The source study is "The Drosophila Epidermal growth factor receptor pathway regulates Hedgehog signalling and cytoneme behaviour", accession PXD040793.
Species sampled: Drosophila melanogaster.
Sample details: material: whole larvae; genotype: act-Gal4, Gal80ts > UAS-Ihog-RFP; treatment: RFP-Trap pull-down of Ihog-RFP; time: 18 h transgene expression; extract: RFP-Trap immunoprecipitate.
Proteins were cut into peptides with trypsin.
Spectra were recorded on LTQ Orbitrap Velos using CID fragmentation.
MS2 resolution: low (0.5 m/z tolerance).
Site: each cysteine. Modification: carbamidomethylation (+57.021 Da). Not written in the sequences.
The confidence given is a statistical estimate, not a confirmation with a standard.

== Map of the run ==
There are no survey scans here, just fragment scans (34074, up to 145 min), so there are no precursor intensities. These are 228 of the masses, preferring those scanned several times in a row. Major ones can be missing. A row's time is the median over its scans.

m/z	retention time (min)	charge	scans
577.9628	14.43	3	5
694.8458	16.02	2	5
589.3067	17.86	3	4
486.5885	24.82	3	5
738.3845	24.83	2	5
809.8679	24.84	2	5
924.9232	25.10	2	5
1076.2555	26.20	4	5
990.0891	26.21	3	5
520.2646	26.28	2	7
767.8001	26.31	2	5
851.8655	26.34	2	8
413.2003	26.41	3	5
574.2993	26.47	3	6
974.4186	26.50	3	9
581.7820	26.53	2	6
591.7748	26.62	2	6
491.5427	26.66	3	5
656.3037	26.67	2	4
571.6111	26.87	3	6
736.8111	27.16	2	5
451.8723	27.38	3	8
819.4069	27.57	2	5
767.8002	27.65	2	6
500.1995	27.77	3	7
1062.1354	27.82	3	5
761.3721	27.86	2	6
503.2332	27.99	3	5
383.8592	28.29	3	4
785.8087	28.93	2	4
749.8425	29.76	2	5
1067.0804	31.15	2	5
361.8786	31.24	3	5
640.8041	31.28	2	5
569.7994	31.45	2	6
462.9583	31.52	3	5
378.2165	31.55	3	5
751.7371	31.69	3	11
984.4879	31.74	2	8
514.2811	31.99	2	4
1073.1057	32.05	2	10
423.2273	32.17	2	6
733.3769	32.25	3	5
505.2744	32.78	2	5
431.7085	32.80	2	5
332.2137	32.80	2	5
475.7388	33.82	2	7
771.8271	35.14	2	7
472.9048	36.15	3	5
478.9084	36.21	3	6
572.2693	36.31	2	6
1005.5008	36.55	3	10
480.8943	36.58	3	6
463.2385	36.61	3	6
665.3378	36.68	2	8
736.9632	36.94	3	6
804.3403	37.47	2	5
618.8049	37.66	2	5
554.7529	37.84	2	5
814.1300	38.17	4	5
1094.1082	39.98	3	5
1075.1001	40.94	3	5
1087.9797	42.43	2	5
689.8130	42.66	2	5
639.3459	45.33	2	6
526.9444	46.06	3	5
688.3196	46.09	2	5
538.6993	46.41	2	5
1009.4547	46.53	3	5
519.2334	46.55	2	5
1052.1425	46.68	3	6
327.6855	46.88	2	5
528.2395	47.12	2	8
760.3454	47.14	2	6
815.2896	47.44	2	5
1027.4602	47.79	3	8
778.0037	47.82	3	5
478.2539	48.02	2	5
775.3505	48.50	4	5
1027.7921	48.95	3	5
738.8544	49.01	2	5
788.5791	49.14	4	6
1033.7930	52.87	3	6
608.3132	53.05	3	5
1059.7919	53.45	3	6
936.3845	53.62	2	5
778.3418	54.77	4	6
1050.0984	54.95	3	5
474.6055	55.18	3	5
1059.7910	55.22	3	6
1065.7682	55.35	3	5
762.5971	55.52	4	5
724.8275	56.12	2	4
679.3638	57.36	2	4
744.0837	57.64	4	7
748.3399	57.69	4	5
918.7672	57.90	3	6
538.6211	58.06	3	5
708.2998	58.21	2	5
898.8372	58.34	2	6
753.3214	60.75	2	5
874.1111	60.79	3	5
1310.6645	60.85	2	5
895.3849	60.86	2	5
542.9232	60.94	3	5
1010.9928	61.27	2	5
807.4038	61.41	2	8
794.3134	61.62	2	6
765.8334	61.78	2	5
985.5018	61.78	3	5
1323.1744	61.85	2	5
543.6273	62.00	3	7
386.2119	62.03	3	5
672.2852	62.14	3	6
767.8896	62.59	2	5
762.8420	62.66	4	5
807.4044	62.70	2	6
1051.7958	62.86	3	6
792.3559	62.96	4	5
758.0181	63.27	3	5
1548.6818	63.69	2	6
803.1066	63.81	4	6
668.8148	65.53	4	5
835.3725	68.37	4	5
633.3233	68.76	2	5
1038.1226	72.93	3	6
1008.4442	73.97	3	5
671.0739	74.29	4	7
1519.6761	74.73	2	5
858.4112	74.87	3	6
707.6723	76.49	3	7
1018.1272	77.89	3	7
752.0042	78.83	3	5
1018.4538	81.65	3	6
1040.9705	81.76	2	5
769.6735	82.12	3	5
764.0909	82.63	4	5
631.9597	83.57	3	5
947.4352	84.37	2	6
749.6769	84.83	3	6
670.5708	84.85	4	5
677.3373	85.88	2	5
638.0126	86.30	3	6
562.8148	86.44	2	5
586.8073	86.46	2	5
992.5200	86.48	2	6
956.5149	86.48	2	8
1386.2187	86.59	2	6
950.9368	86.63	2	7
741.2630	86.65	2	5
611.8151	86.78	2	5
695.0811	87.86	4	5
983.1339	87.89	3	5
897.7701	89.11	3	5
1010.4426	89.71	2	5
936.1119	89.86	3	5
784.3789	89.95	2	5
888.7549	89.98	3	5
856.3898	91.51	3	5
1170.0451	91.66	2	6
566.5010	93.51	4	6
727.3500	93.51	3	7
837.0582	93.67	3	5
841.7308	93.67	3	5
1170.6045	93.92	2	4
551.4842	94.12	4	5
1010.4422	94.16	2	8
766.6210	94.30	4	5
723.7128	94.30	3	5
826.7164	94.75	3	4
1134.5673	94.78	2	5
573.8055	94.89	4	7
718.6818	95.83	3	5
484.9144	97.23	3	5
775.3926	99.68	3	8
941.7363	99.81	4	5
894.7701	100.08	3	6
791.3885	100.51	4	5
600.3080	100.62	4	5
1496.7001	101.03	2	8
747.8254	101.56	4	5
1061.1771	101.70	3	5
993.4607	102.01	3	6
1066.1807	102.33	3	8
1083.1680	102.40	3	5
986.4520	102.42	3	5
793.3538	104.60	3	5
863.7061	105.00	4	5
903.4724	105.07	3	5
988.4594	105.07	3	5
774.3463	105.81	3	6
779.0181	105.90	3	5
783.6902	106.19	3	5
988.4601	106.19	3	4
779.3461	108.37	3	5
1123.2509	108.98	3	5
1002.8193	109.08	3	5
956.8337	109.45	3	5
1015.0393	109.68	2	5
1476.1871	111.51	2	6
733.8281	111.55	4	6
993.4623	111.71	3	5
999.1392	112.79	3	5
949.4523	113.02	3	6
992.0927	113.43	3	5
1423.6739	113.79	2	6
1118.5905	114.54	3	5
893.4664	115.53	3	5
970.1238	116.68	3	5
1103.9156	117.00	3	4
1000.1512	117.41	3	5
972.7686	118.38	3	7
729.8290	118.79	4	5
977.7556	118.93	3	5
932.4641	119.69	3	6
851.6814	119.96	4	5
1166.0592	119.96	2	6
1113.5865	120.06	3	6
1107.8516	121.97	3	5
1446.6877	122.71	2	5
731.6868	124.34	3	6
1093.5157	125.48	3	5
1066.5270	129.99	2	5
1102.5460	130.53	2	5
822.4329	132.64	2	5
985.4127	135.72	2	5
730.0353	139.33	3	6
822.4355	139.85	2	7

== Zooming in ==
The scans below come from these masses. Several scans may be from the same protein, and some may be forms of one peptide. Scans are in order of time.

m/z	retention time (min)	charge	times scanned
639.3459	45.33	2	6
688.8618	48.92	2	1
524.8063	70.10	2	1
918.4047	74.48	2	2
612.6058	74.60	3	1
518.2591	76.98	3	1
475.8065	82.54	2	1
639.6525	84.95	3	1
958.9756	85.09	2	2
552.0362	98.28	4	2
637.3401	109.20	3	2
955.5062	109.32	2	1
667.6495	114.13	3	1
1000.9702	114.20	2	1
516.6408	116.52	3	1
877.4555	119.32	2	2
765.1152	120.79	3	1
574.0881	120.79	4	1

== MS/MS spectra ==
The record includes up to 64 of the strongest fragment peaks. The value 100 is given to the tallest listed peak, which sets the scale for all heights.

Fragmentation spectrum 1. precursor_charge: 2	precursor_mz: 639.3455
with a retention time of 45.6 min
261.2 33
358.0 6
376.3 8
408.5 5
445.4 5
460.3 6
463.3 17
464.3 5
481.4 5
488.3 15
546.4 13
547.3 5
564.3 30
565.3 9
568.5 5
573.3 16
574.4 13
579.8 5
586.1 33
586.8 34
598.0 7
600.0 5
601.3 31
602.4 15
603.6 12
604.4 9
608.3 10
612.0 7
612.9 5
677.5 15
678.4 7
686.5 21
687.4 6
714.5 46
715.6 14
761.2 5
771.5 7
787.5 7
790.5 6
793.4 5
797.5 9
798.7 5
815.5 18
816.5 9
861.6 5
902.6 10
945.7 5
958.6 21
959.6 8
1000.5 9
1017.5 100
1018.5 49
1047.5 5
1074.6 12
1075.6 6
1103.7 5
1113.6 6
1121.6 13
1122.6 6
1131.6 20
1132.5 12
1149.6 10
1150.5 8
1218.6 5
Proposed peptide: RYPALLTSDGGK
Estimated probability: 99%
Source protein: Apolipophorins (apolpp, Q9V496)
Annotation: 1017.5 b9; 1018.5 b9 isotope; 714.5 b6; 261.2 y3; 601.3 b5; 564.3 y6; 686.5 a6; 958.6 y10; 1131.6 b11; 815.5 b7; 463.3 y5; 573.3 a5; 602.4 b5 isotope; 488.3 b4; 677.5 y7; 715.6 b6 isotope; 1121.6 y11; 1074.6 b10; 1132.5 b11 isotope; 902.6 b8; 797.5 b7-H2O; 1000.5 b9-NH3; 816.5 b7 isotope; 565.3 y6 isotope; 376.3 y4; 959.6 y10 isotope; 678.4 y7 isotope; 787.5 a7; 790.5 y8; 1122.6 y11 isotope; 1075.6 b10 isotope; 460.3 a4; 1113.6 b11-H2O; 464.3 y5 isotope; 798.7 b7-H2O isotope; 861.6 y9

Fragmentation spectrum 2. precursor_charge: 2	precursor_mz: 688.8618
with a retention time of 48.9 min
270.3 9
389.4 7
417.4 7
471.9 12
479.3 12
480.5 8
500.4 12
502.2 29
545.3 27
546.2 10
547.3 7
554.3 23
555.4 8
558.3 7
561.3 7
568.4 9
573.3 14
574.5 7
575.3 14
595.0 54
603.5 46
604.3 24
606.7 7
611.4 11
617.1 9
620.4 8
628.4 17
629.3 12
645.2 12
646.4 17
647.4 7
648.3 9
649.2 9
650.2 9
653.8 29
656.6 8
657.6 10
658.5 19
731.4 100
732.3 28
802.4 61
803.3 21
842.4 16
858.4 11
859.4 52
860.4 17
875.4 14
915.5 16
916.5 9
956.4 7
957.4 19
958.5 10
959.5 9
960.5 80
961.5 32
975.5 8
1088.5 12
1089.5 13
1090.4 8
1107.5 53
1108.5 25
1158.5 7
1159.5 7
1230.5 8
Proposed peptide: no reliable match

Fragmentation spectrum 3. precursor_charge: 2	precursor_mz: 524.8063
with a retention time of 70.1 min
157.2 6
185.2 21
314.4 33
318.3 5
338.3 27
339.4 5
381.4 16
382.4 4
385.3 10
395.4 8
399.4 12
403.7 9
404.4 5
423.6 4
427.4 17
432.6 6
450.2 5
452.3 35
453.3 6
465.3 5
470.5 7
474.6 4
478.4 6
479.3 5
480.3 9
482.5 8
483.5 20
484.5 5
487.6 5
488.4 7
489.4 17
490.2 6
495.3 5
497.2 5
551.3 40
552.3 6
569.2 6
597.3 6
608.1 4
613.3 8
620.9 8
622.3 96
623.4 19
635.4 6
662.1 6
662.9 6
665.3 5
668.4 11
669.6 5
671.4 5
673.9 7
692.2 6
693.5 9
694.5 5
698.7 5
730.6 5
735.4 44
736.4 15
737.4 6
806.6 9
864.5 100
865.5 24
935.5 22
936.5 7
Proposed peptide: IAEIAVAYAK
Estimated probability: 99%
Source protein: Delta-aminolevulinic acid dehydratase (Pbgs, Q9VTV9)
Annotation: 864.5 y8; 622.3 y6; 735.4 y7; 551.3 y5; 452.3 y4; 314.4 b3; 865.5 y8 isotope; 935.5 y9; 185.2 b2; 623.4 y6 isotope; 427.4 b4; 381.4 y3; 736.4 y7 isotope; 399.4 a4; 668.4 b7; 480.3 b5-H2O; 936.5 y9 isotope; 597.3 b6; 157.2 a2; 552.3 y5 isotope; 453.3 y4 isotope; 382.4 y3 isotope

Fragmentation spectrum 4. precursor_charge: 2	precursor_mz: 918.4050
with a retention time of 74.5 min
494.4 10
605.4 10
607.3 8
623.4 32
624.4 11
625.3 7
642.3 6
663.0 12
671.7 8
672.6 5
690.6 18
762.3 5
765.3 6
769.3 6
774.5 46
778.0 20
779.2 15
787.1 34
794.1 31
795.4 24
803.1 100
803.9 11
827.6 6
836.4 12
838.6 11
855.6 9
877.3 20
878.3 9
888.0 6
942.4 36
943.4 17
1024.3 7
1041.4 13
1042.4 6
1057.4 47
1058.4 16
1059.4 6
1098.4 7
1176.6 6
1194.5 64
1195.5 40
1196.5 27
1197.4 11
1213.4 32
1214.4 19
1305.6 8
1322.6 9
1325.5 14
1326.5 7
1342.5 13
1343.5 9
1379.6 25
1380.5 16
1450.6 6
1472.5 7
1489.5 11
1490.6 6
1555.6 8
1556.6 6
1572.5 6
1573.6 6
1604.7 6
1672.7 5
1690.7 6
Proposed peptide: CAGPAGQHDFGDEFTVK
Estimated probability: 99%
Source protein: Apolipophorins (apolpp, Q9V496)
Annotation: 803.1 y15++; 1194.5 y10; 1057.4 y9; 774.5 y14++; 1195.5 y10 isotope; 942.4 y8; 1213.4 b12; 623.4 y5; 1379.6 y12; 795.4 y7; 877.3 b9-NH3; 1214.4 b12 isotope; 690.6 y12++; 943.4 y8 isotope; 1380.5 y12 isotope; 1058.4 y9 isotope; 1325.5 b13-NH3; 1041.4 b10; 1342.5 b13; 1489.5 b14; 838.6 y16++; 624.4 y5 isotope; 605.4 y5-H2O; 494.4 y4; 878.3 b9-NH3 isotope; 1343.5 b13 isotope; 1322.6 y11; 1305.6 y11-NH3; 607.3 b12++; 1326.5 b13-NH3 isotope; 1024.3 b10-NH3; 1472.5 b14-NH3; 1098.4 b11; 1450.6 y13; 1490.6 b14 isotope; 1042.4 b10 isotope; 1572.5 b15-H2O; 642.3 b7; 765.3 y14-H2O++; 1176.6 y10-H2O; 1604.7 y15; 1672.7 b16-NH3; 762.3 b8-NH3

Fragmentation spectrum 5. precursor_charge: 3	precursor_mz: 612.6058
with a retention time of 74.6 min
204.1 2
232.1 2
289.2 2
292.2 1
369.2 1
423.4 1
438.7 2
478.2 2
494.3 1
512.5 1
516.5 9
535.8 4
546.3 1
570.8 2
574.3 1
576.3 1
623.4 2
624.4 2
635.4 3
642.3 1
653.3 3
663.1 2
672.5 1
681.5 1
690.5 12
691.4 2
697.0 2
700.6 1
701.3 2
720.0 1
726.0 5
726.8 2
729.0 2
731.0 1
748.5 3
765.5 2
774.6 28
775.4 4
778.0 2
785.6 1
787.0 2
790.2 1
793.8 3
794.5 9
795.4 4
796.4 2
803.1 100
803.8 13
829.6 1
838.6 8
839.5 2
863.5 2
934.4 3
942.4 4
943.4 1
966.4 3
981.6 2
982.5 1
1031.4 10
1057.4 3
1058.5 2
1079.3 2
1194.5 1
Same neutral mass as scan 4, at another charge and at about the same time. Recurring here: that scan's y8, y9, y12++, y14++, y15++ and y16++.
Proposed peptide: CAGPAGQHDFGDEFTVK
Estimated probability: 99%
Source protein: Apolipophorins (apolpp, Q9V496)
Annotation: 803.1 y15++; 774.6 y14++; 690.5 y12++; 516.5 y14+++; 838.6 y16++; 726.0 y13++; 535.8 y15+++; 942.4 y8; 1057.4 y9; 289.2 b3; 765.5 y14-H2O++; 204.1 a2; 232.1 b2; 1058.5 y9 isotope; 943.4 y8 isotope

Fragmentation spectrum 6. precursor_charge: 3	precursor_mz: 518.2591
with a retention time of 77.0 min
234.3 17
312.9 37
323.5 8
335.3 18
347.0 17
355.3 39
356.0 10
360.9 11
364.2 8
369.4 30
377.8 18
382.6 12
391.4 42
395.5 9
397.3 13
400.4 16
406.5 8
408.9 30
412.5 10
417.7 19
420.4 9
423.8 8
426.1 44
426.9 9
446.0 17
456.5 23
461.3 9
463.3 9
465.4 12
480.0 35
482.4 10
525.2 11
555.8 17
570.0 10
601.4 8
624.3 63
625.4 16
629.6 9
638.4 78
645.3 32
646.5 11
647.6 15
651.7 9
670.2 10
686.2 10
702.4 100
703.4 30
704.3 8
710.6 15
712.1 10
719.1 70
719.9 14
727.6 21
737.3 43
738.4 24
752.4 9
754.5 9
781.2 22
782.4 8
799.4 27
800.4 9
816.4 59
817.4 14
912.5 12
Proposed peptide: VCHININGFYTSK
Estimated probability: 99%
Source protein: Apolipophorins (apolpp, Q9V496)
Annotation: 702.4 y6; 624.3 b5; 816.4 y7; 426.1 b7++; 737.3 b6; 312.9 b5++; 645.3 y5; 408.9 y7++; 703.4 y6 isotope; 369.4 b6++; 738.4 b6 isotope; 727.6 y12++; 335.3 y3; 234.3 y2; 625.4 b5 isotope; 647.6 y11++; 817.4 y7 isotope; 912.5 y8-NH3; 465.4 y8++; 323.5 y5++

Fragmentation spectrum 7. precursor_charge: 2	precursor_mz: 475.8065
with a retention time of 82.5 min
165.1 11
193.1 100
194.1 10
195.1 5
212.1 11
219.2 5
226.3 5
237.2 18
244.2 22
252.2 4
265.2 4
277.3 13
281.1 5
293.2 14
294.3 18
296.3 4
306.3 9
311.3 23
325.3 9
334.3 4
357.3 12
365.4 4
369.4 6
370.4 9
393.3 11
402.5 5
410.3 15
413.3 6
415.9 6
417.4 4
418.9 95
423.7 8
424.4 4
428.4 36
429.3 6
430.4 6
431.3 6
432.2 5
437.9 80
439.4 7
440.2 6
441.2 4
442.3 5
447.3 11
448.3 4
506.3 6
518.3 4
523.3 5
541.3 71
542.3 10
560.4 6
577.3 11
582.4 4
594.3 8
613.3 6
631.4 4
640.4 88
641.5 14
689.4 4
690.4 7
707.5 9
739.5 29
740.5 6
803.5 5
Proposed peptide: NPVVLALPK
Estimated probability: 99%
Source protein: Delta-aminolevulinic acid dehydratase (Pbgs, Q9VTV9)
Annotation: 418.9 y8++; 640.4 y6; 541.3 y5; 428.4 y4; 739.5 y7; 311.3 b3; 244.2 y2; 294.3 b3-NH3; 410.3 b4; 641.5 y6 isotope; 293.2 b3-H2O; 357.3 y3; 393.3 b4-NH3; 212.1 b2; 577.3 b6-NH3; 542.3 y5 isotope; 370.4 y7++; 707.5 b7; 690.4 b7-NH3; 740.5 y7 isotope; 506.3 b5-NH3; 429.3 y4 isotope; 226.3 y2-H2O; 523.3 b5; 689.4 b7-H2O

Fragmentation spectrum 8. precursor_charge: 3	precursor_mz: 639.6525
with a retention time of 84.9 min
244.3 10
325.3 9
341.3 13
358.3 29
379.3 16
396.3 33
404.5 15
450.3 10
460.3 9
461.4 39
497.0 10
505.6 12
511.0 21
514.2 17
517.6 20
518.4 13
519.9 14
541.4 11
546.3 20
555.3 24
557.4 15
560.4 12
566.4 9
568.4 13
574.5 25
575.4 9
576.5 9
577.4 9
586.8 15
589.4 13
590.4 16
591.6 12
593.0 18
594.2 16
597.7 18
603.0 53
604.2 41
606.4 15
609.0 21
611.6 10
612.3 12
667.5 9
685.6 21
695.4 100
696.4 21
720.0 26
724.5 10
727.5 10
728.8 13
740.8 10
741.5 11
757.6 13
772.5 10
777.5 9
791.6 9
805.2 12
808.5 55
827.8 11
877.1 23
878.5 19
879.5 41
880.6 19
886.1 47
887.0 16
Proposed peptide: EKEATACTFALAYGSAVK
Estimated probability: 90%
Source protein: Apolipophorins (apolpp, Q9V496)
Annotation: 695.4 y7; 808.5 y8; 603.0 b11-H2O++; 886.1 b17++; 879.5 y9; 461.4 y5; 555.3 b10++ or y11-H2O++; 696.4 y7 isotope; 880.6 y9 isotope; 606.4 y6-H2O; 519.9 b9++; 728.8 b13++

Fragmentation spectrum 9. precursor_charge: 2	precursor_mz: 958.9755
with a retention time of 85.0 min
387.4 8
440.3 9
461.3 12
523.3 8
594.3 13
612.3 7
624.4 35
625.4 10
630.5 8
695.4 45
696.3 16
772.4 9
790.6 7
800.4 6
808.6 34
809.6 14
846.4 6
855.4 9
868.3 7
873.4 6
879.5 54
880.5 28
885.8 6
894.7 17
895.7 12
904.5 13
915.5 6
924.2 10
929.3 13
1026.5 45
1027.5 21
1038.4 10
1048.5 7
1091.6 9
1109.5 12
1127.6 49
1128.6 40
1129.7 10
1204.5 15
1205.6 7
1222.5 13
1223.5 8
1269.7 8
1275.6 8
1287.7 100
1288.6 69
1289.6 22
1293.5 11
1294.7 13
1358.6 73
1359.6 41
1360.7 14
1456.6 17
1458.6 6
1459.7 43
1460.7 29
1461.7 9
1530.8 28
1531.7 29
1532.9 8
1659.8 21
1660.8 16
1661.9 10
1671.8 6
Same neutral mass as scan 8, at another charge and at about the same time. Recurring here: scan 8's y5, y7, y8 and y9.
Proposed peptide: EKEATACTFALAYGSAVK
Estimated probability: 99%
Source protein: Apolipophorins (apolpp, Q9V496)
Annotation: 1287.7 y12; 1358.6 y13; 1288.6 y12 isotope; 879.5 y9; 1127.6 y11; 695.4 y7; 1026.5 y10; 1459.7 y14; 1359.6 y13 isotope; 1128.6 y11 isotope; 624.4 y6; 808.6 y8; 1460.7 y14 isotope; 1531.7 y15 isotope; 880.5 y9 isotope; 1530.8 y15; 1659.8 y16; 1027.5 y10 isotope; 1456.6 b13; 894.7 y17++; 696.3 y7 isotope; 1660.8 y16 isotope; 1204.5 b11-H2O; 809.6 y8 isotope; 1222.5 b11; 461.3 y5; 1109.5 b10 or y11-H2O; 1293.5 b12; 1038.4 b9; 625.4 y6 isotope; 440.3 b4-H2O or y9++; 1091.6 b10-H2O; 772.4 b7-H2O; 630.5 b6; 1269.7 y12-H2O; 1275.6 b12-H2O; 1223.5 b11 isotope; 612.3 b6-H2O; 873.4 b8-H2O; 1671.8 b16

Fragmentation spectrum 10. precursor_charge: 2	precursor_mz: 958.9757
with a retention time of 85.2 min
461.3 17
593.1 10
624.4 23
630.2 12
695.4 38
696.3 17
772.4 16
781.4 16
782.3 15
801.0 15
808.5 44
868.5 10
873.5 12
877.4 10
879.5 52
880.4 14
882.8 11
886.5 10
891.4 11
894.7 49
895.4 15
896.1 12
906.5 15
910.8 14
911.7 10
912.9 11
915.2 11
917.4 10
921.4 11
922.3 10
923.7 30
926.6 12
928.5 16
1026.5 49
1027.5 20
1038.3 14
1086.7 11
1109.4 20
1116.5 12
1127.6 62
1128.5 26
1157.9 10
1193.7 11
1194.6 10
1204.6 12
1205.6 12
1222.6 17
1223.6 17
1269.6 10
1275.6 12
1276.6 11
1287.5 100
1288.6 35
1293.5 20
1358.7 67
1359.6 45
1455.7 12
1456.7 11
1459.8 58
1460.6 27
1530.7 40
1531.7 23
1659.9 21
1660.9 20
The same precursor as scan 9 and at about the same time. Shared peaks include scan 9's y10, y11, y12, y13, y14, y15, y16 and y17++.
Proposed peptide: EKEATACTFALAYGSAVK
Estimated probability: 99%
Source protein: Apolipophorins (apolpp, Q9V496)
Annotation: 1287.5 y12; 1358.7 y13; 1127.6 y11; 1459.8 y14; 879.5 y9; 1026.5 y10; 894.7 y17++; 1359.6 y13 isotope; 808.5 y8; 1530.7 y15; 695.4 y7; 1288.6 y12 isotope; 1460.6 y14 isotope; 1128.5 y11 isotope; 1531.7 y15 isotope; 624.4 y6; 1659.9 y16; 1027.5 y10 isotope; 1109.4 b10; 1293.5 b12; 1660.9 y16 isotope; 461.3 y5; 696.3 y7 isotope; 1222.6 b11; 772.4 b7-H2O; 801.0 b15++; 880.4 y9 isotope; 1038.3 b9; 1204.6 b11-H2O; 873.5 b8-H2O; 1275.6 b12-H2O; 630.2 b6; 891.4 b8; 1269.6 y12-H2O

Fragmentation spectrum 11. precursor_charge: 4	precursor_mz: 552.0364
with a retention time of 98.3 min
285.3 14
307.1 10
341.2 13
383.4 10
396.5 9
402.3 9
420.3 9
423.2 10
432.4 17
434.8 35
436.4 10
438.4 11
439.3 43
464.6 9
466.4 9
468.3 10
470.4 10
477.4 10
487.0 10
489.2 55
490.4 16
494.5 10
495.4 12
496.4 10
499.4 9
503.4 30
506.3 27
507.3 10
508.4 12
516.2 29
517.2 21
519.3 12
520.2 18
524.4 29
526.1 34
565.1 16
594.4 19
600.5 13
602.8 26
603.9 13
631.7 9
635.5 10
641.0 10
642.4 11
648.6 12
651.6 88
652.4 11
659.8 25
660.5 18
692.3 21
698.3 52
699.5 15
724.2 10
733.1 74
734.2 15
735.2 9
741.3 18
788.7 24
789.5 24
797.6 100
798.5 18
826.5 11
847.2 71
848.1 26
Proposed peptide: LN(deam)GNLVEYPQHLSGLHAWR
Estimated probability: 95%
Source protein: Apolipophorins (apolpp, Q9V496)
Annotation: 797.6 y13++; 651.6 y11++; 733.1 y12++; 847.2 y14++; 489.2 y12+++; 698.3 y18+++; 434.8 y11+++; 602.8 y10++ or y15+++; 741.3 b7; 432.4 y3; 826.5 y7

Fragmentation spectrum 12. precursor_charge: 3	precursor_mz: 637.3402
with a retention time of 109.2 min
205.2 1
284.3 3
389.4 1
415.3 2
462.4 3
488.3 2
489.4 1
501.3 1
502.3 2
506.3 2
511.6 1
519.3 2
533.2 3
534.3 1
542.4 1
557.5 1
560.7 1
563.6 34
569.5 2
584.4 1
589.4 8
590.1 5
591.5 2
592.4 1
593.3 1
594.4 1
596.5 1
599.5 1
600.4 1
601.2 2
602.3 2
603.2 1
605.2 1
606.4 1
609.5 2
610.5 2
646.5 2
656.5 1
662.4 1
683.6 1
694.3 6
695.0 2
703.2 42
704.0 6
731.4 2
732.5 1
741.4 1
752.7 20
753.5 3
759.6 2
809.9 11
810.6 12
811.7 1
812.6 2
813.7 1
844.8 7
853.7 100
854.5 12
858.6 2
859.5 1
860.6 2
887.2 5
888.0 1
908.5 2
Proposed peptide: GFSDVQVGVIVFEETKR
Estimated probability: 99%
Source protein: Apolipophorins (apolpp, Q9V496)
Annotation: 853.7 y15++; 703.2 y12++; 563.6 y15-H2O+++; 752.7 y13++; 809.9 y14++; 589.4 y10++; 533.2 y4; 506.3 b5; 488.3 b5-H2O; 569.5 y15+++; 534.3 y4 isotope

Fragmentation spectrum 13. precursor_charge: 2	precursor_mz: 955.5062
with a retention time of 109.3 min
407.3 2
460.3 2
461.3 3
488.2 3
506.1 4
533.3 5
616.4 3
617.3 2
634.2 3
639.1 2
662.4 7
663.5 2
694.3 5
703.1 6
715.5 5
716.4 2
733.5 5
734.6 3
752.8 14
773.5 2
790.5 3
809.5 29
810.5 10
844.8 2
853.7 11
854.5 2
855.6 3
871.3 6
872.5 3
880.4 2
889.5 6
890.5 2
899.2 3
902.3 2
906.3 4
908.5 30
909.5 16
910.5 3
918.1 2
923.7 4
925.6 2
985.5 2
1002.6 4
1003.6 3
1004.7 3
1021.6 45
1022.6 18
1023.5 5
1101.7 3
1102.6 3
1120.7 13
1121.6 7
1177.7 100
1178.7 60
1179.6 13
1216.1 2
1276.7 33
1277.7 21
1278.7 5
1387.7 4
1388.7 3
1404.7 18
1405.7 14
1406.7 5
Same neutral mass as scan 12, at another charge and at about the same time. The peaks in common include that scan's b5, y4, y13++ and y15++.
Proposed peptide: GFSDVQVGVIVFEETKR
Estimated probability: 99%
Source protein: Apolipophorins (apolpp, Q9V496)
Annotation: 1177.7 y10; 1178.7 y10 isotope; 1021.6 y8; 1276.7 y11; 908.5 y7; 809.5 y6; 1277.7 y11 isotope; 1022.6 y8 isotope; 1404.7 y12; 909.5 y7 isotope; 752.8 y13++; 1405.7 y12 isotope; 1120.7 y9; 853.7 y15++; 810.5 y6 isotope; 1121.6 y9 isotope; 662.4 y5; 889.5 b9; 733.5 b7; 533.3 y4; 715.5 b7-H2O; 506.1 b5; 1387.7 y12-NH3; 1002.6 b10; 1102.6 y9-H2O; 790.5 b8; 488.2 b5-H2O; 1388.7 y12-NH3 isotope; 734.6 b7 isotope; 1101.7 b11; 634.2 b6; 616.4 b6-H2O; 663.5 y5 isotope; 407.3 b4; 985.5 b10-NH3

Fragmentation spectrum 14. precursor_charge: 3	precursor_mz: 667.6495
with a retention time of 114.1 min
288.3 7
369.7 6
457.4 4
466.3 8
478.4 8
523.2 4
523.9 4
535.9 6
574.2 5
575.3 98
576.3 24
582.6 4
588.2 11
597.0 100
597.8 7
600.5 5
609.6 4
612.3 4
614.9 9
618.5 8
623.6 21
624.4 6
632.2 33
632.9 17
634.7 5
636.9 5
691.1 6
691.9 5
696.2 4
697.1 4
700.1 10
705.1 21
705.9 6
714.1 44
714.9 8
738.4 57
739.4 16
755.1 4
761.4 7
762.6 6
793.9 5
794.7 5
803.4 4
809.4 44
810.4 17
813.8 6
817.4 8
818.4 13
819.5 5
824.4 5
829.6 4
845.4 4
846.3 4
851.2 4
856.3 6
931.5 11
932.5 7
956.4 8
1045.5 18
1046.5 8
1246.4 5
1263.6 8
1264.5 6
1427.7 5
Proposed peptide: HIFTFDGLNFAYPGNCK
Estimated probability: 99%
Source protein: Apolipophorins (apolpp, Q9V496)
Annotation: 597.0 b10++; 575.3 y5; 738.4 y6; 714.1 b12++; 809.4 y7; 632.2 b11++; 576.3 y5 isotope; 705.1 b12-H2O++; 623.6 b11-H2O++; 1045.5 b9; 810.4 y7 isotope; 739.4 y6 isotope; 818.4 b7; 931.5 b8; 588.2 b10-H2O++ or b10-NH3++; 956.4 y8; 466.3 b8++; 1046.5 b9 isotope; 1263.6 b11; 288.3 y5++; 761.4 b6; 1264.5 b11 isotope; 535.9 y9++; 369.7 y6++; 819.5 b7 isotope; 457.4 b8-H2O++; 523.2 b9++

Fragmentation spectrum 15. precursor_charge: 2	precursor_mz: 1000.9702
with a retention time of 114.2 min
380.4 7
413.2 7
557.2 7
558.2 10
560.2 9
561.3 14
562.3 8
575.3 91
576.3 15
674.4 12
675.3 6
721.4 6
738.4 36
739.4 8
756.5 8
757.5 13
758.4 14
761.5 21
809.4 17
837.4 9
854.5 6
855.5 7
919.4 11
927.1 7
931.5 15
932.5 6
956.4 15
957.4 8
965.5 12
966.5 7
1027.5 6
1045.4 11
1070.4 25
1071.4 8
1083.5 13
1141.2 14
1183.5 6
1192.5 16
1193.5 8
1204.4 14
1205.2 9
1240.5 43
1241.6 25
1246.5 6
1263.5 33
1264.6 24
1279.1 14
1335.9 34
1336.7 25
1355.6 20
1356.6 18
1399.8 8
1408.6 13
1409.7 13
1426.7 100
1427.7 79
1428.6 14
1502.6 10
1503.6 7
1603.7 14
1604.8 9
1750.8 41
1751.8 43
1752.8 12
The same neutral mass as scan 14, in a different charge state and at about the same time. The peaks in common include scan 14's b6, b8, b9, b11, y5, y6, y7 and y8.
Proposed peptide: HIFTFDGLNFAYPGNCK
Estimated probability: 99%
Source protein: Apolipophorins (apolpp, Q9V496)
Annotation: 1426.7 b12; 575.3 y5; 1427.7 b12 isotope; 1240.5 y11; 1751.8 y15 isotope; 1750.8 y15; 738.4 y6; 1263.5 b11; 1241.6 y11 isotope; 1070.4 y9; 1264.6 b11 isotope; 761.5 b6; 1355.6 y12; 1356.6 y12 isotope; 809.4 y7; 1192.5 b10; 576.3 y5 isotope; 931.5 b8; 956.4 y8; 1603.7 y14; 1409.7 b12-NH3; 1408.6 b12-H2O; 1045.4 b9; 1502.6 y13; 558.2 y5-NH3; 1604.8 y14 isotope; 739.4 y6 isotope; 1193.5 b10 isotope; 1071.4 y9 isotope; 957.4 y8 isotope; 380.4 b3-H2O; 557.2 y5-H2O; 1503.6 y13 isotope; 1246.5 b11-NH3; 1183.5 y10; 1027.5 b9-H2O; 721.4 y6-NH3

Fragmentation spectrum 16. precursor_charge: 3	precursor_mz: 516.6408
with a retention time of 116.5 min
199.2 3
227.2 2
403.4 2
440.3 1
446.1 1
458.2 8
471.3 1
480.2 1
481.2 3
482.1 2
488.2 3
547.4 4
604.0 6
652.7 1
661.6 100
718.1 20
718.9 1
Proposed peptide: ILDIYNSLKEIVK
Estimated probability: 90%
Source protein: Apolipophorins (apolpp, Q9V496)
Annotation: 661.6 y11++; 718.1 y12++; 604.0 y10++; 547.4 y9++; 199.2 a2; 488.2 y4; 227.2 b2

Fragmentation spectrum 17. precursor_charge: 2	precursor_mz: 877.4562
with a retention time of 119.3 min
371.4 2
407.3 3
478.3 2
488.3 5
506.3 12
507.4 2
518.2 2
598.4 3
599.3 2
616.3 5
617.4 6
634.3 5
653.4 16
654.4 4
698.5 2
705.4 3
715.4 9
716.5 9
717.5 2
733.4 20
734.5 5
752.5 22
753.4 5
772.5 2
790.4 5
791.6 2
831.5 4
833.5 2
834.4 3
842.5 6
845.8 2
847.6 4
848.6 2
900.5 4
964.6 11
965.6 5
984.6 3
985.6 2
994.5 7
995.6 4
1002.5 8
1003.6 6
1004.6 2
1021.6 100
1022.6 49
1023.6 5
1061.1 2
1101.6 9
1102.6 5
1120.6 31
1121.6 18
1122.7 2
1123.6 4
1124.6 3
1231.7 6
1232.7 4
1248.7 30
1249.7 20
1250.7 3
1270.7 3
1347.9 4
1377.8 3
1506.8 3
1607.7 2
Against scan 13, this peptide measures about 156.10 Da lighter. The peaks in common include that scan's b4, b6, b7, b8, b10 and b11. Shifted by that mass: scan 13's y6 to 653.4 (y5 here), y7 to 752.5 (y6 here), y9 to 964.6 (y8 here), y10 to 1021.6 (y9 here), y11 to 1120.6 (y10 here).
Proposed peptide: GFSDVQVGVIVFEETK
Estimated probability: 99%
Source protein: Apolipophorins (apolpp, Q9V496)
Annotation: 1021.6 y9; 1022.6 y9 isotope; 1120.6 y10; 1248.7 y11; 752.5 y6; 1249.7 y11 isotope; 733.4 b7; 1121.6 y10 isotope; 653.4 y5; 506.3 y4 or b5; 964.6 y8; 716.5 b7-NH3; 715.4 b7-H2O; 1101.6 b11; 1002.5 b10; 617.4 b6-NH3; 634.3 b6; 965.6 y8 isotope; 616.3 b6-H2O; 753.4 y6 isotope; 790.4 b8; 654.4 y5 isotope; 1347.9 y12; 984.6 b10-H2O; 407.3 b4; 705.4 a7; 1506.8 b14; 1377.8 b13; 717.5 b7-NH3 isotope; 772.5 b8-H2O; 791.6 b8 isotope; 478.3 a5; 1607.7 b15

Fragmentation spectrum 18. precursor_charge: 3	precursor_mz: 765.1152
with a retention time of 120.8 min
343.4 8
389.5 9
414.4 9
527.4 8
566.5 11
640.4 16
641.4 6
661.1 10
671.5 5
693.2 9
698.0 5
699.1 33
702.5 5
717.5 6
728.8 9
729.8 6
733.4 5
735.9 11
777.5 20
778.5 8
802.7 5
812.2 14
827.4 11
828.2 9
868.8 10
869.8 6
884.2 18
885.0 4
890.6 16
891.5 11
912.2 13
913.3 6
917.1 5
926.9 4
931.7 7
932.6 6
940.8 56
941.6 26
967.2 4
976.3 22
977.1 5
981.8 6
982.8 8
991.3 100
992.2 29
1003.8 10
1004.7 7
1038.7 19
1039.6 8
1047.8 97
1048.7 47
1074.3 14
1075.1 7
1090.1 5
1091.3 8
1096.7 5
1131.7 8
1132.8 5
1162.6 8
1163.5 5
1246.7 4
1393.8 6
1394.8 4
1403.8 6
Proposed peptide: AQLTGSITKFDGALIHLIAPVK
Estimated probability: 99%
Source protein: Apolipophorins (apolpp, Q9V496)
Annotation: 991.3 y19++; 1047.8 y20++; 940.8 y18++ or b18++; 699.1 y20+++; 976.3 b19++; 777.5 y7; 1038.7 y20-H2O++; 884.2 b17++; 890.6 y8; 640.4 y6; 1074.3 b21++; 812.2 y15++; 912.2 y17++; 566.5 y11++; 827.4 b16++; 891.5 y8 isotope; 1003.8 y9; 868.8 y16++; 414.4 y4 or b4; 389.5 y7++; 1162.6 b11; 343.4 y3; 527.4 y5; 778.5 y7 isotope; 1131.7 y11; 1004.7 y9 isotope; 641.4 y6 isotope; 1393.8 y13; 1403.8 b14; 1132.8 y11 isotope; 702.5 b14++; 1163.5 b11 isotope; 671.5 b7; 1394.8 y13 isotope; 967.2 b19-H2O++; 1246.7 y12

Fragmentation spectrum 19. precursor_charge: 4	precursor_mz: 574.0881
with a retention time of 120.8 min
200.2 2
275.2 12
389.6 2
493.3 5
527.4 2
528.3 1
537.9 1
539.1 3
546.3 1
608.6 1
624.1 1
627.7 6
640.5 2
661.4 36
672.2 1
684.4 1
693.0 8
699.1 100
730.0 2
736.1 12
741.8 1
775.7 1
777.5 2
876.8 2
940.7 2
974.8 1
Proposed peptide: AQLTGSITKFDGALIHLIAPVK
Estimated probability: 90%
Source protein: Apolipophorins (apolpp, Q9V496)
Annotation: 699.1 y20+++; 661.4 y19+++; 200.2 b2

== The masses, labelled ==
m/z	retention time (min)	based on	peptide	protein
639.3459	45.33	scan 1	RYPALLTSDGGK	apolpp
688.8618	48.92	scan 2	not assigned	-
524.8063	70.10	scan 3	IAEIAVAYAK	Pbgs
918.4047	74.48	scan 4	CAGPAGQHDFGDEFTVK	apolpp
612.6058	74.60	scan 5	CAGPAGQHDFGDEFTVK	apolpp
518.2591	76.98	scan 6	VCHININGFYTSK	apolpp
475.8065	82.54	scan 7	NPVVLALPK	Pbgs
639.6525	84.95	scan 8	EKEATACTFALAYGSAVK	apolpp
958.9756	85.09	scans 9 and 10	EKEATACTFALAYGSAVK	apolpp
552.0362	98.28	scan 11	LN(deam)GNLVEYPQHLSGLHAWR	apolpp
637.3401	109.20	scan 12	GFSDVQVGVIVFEETKR	apolpp
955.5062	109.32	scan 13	GFSDVQVGVIVFEETKR	apolpp
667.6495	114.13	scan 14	HIFTFDGLNFAYPGNCK	apolpp
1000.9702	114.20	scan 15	HIFTFDGLNFAYPGNCK	apolpp
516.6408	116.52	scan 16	ILDIYNSLKEIVK	apolpp
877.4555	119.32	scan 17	GFSDVQVGVIVFEETK	apolpp
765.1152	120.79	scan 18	AQLTGSITKFDGALIHLIAPVK	apolpp
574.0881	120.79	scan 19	AQLTGSITKFDGALIHLIAPVK	apolpp

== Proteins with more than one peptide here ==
- Scans 1, 4, 5, 6, 8, 9, 10, 11, 12, 13, 14, 15, 16, 17, 18 and 19: 10 peptides of Apolipophorins (apolpp, Q9V496). These scans cover residues 2795-2811, 2857-2875, 2898-2910, 3005-3022, 3037-3053, 3093-3120, 3152-3164 and 3210-3231 of its 3351 residues.
- Scans 3 and 7: 2 peptides of Delta-aminolevulinic acid dehydratase (Pbgs, Q9VTV9). These scans cover residues 97-105 and 147-156 of its 327 residues.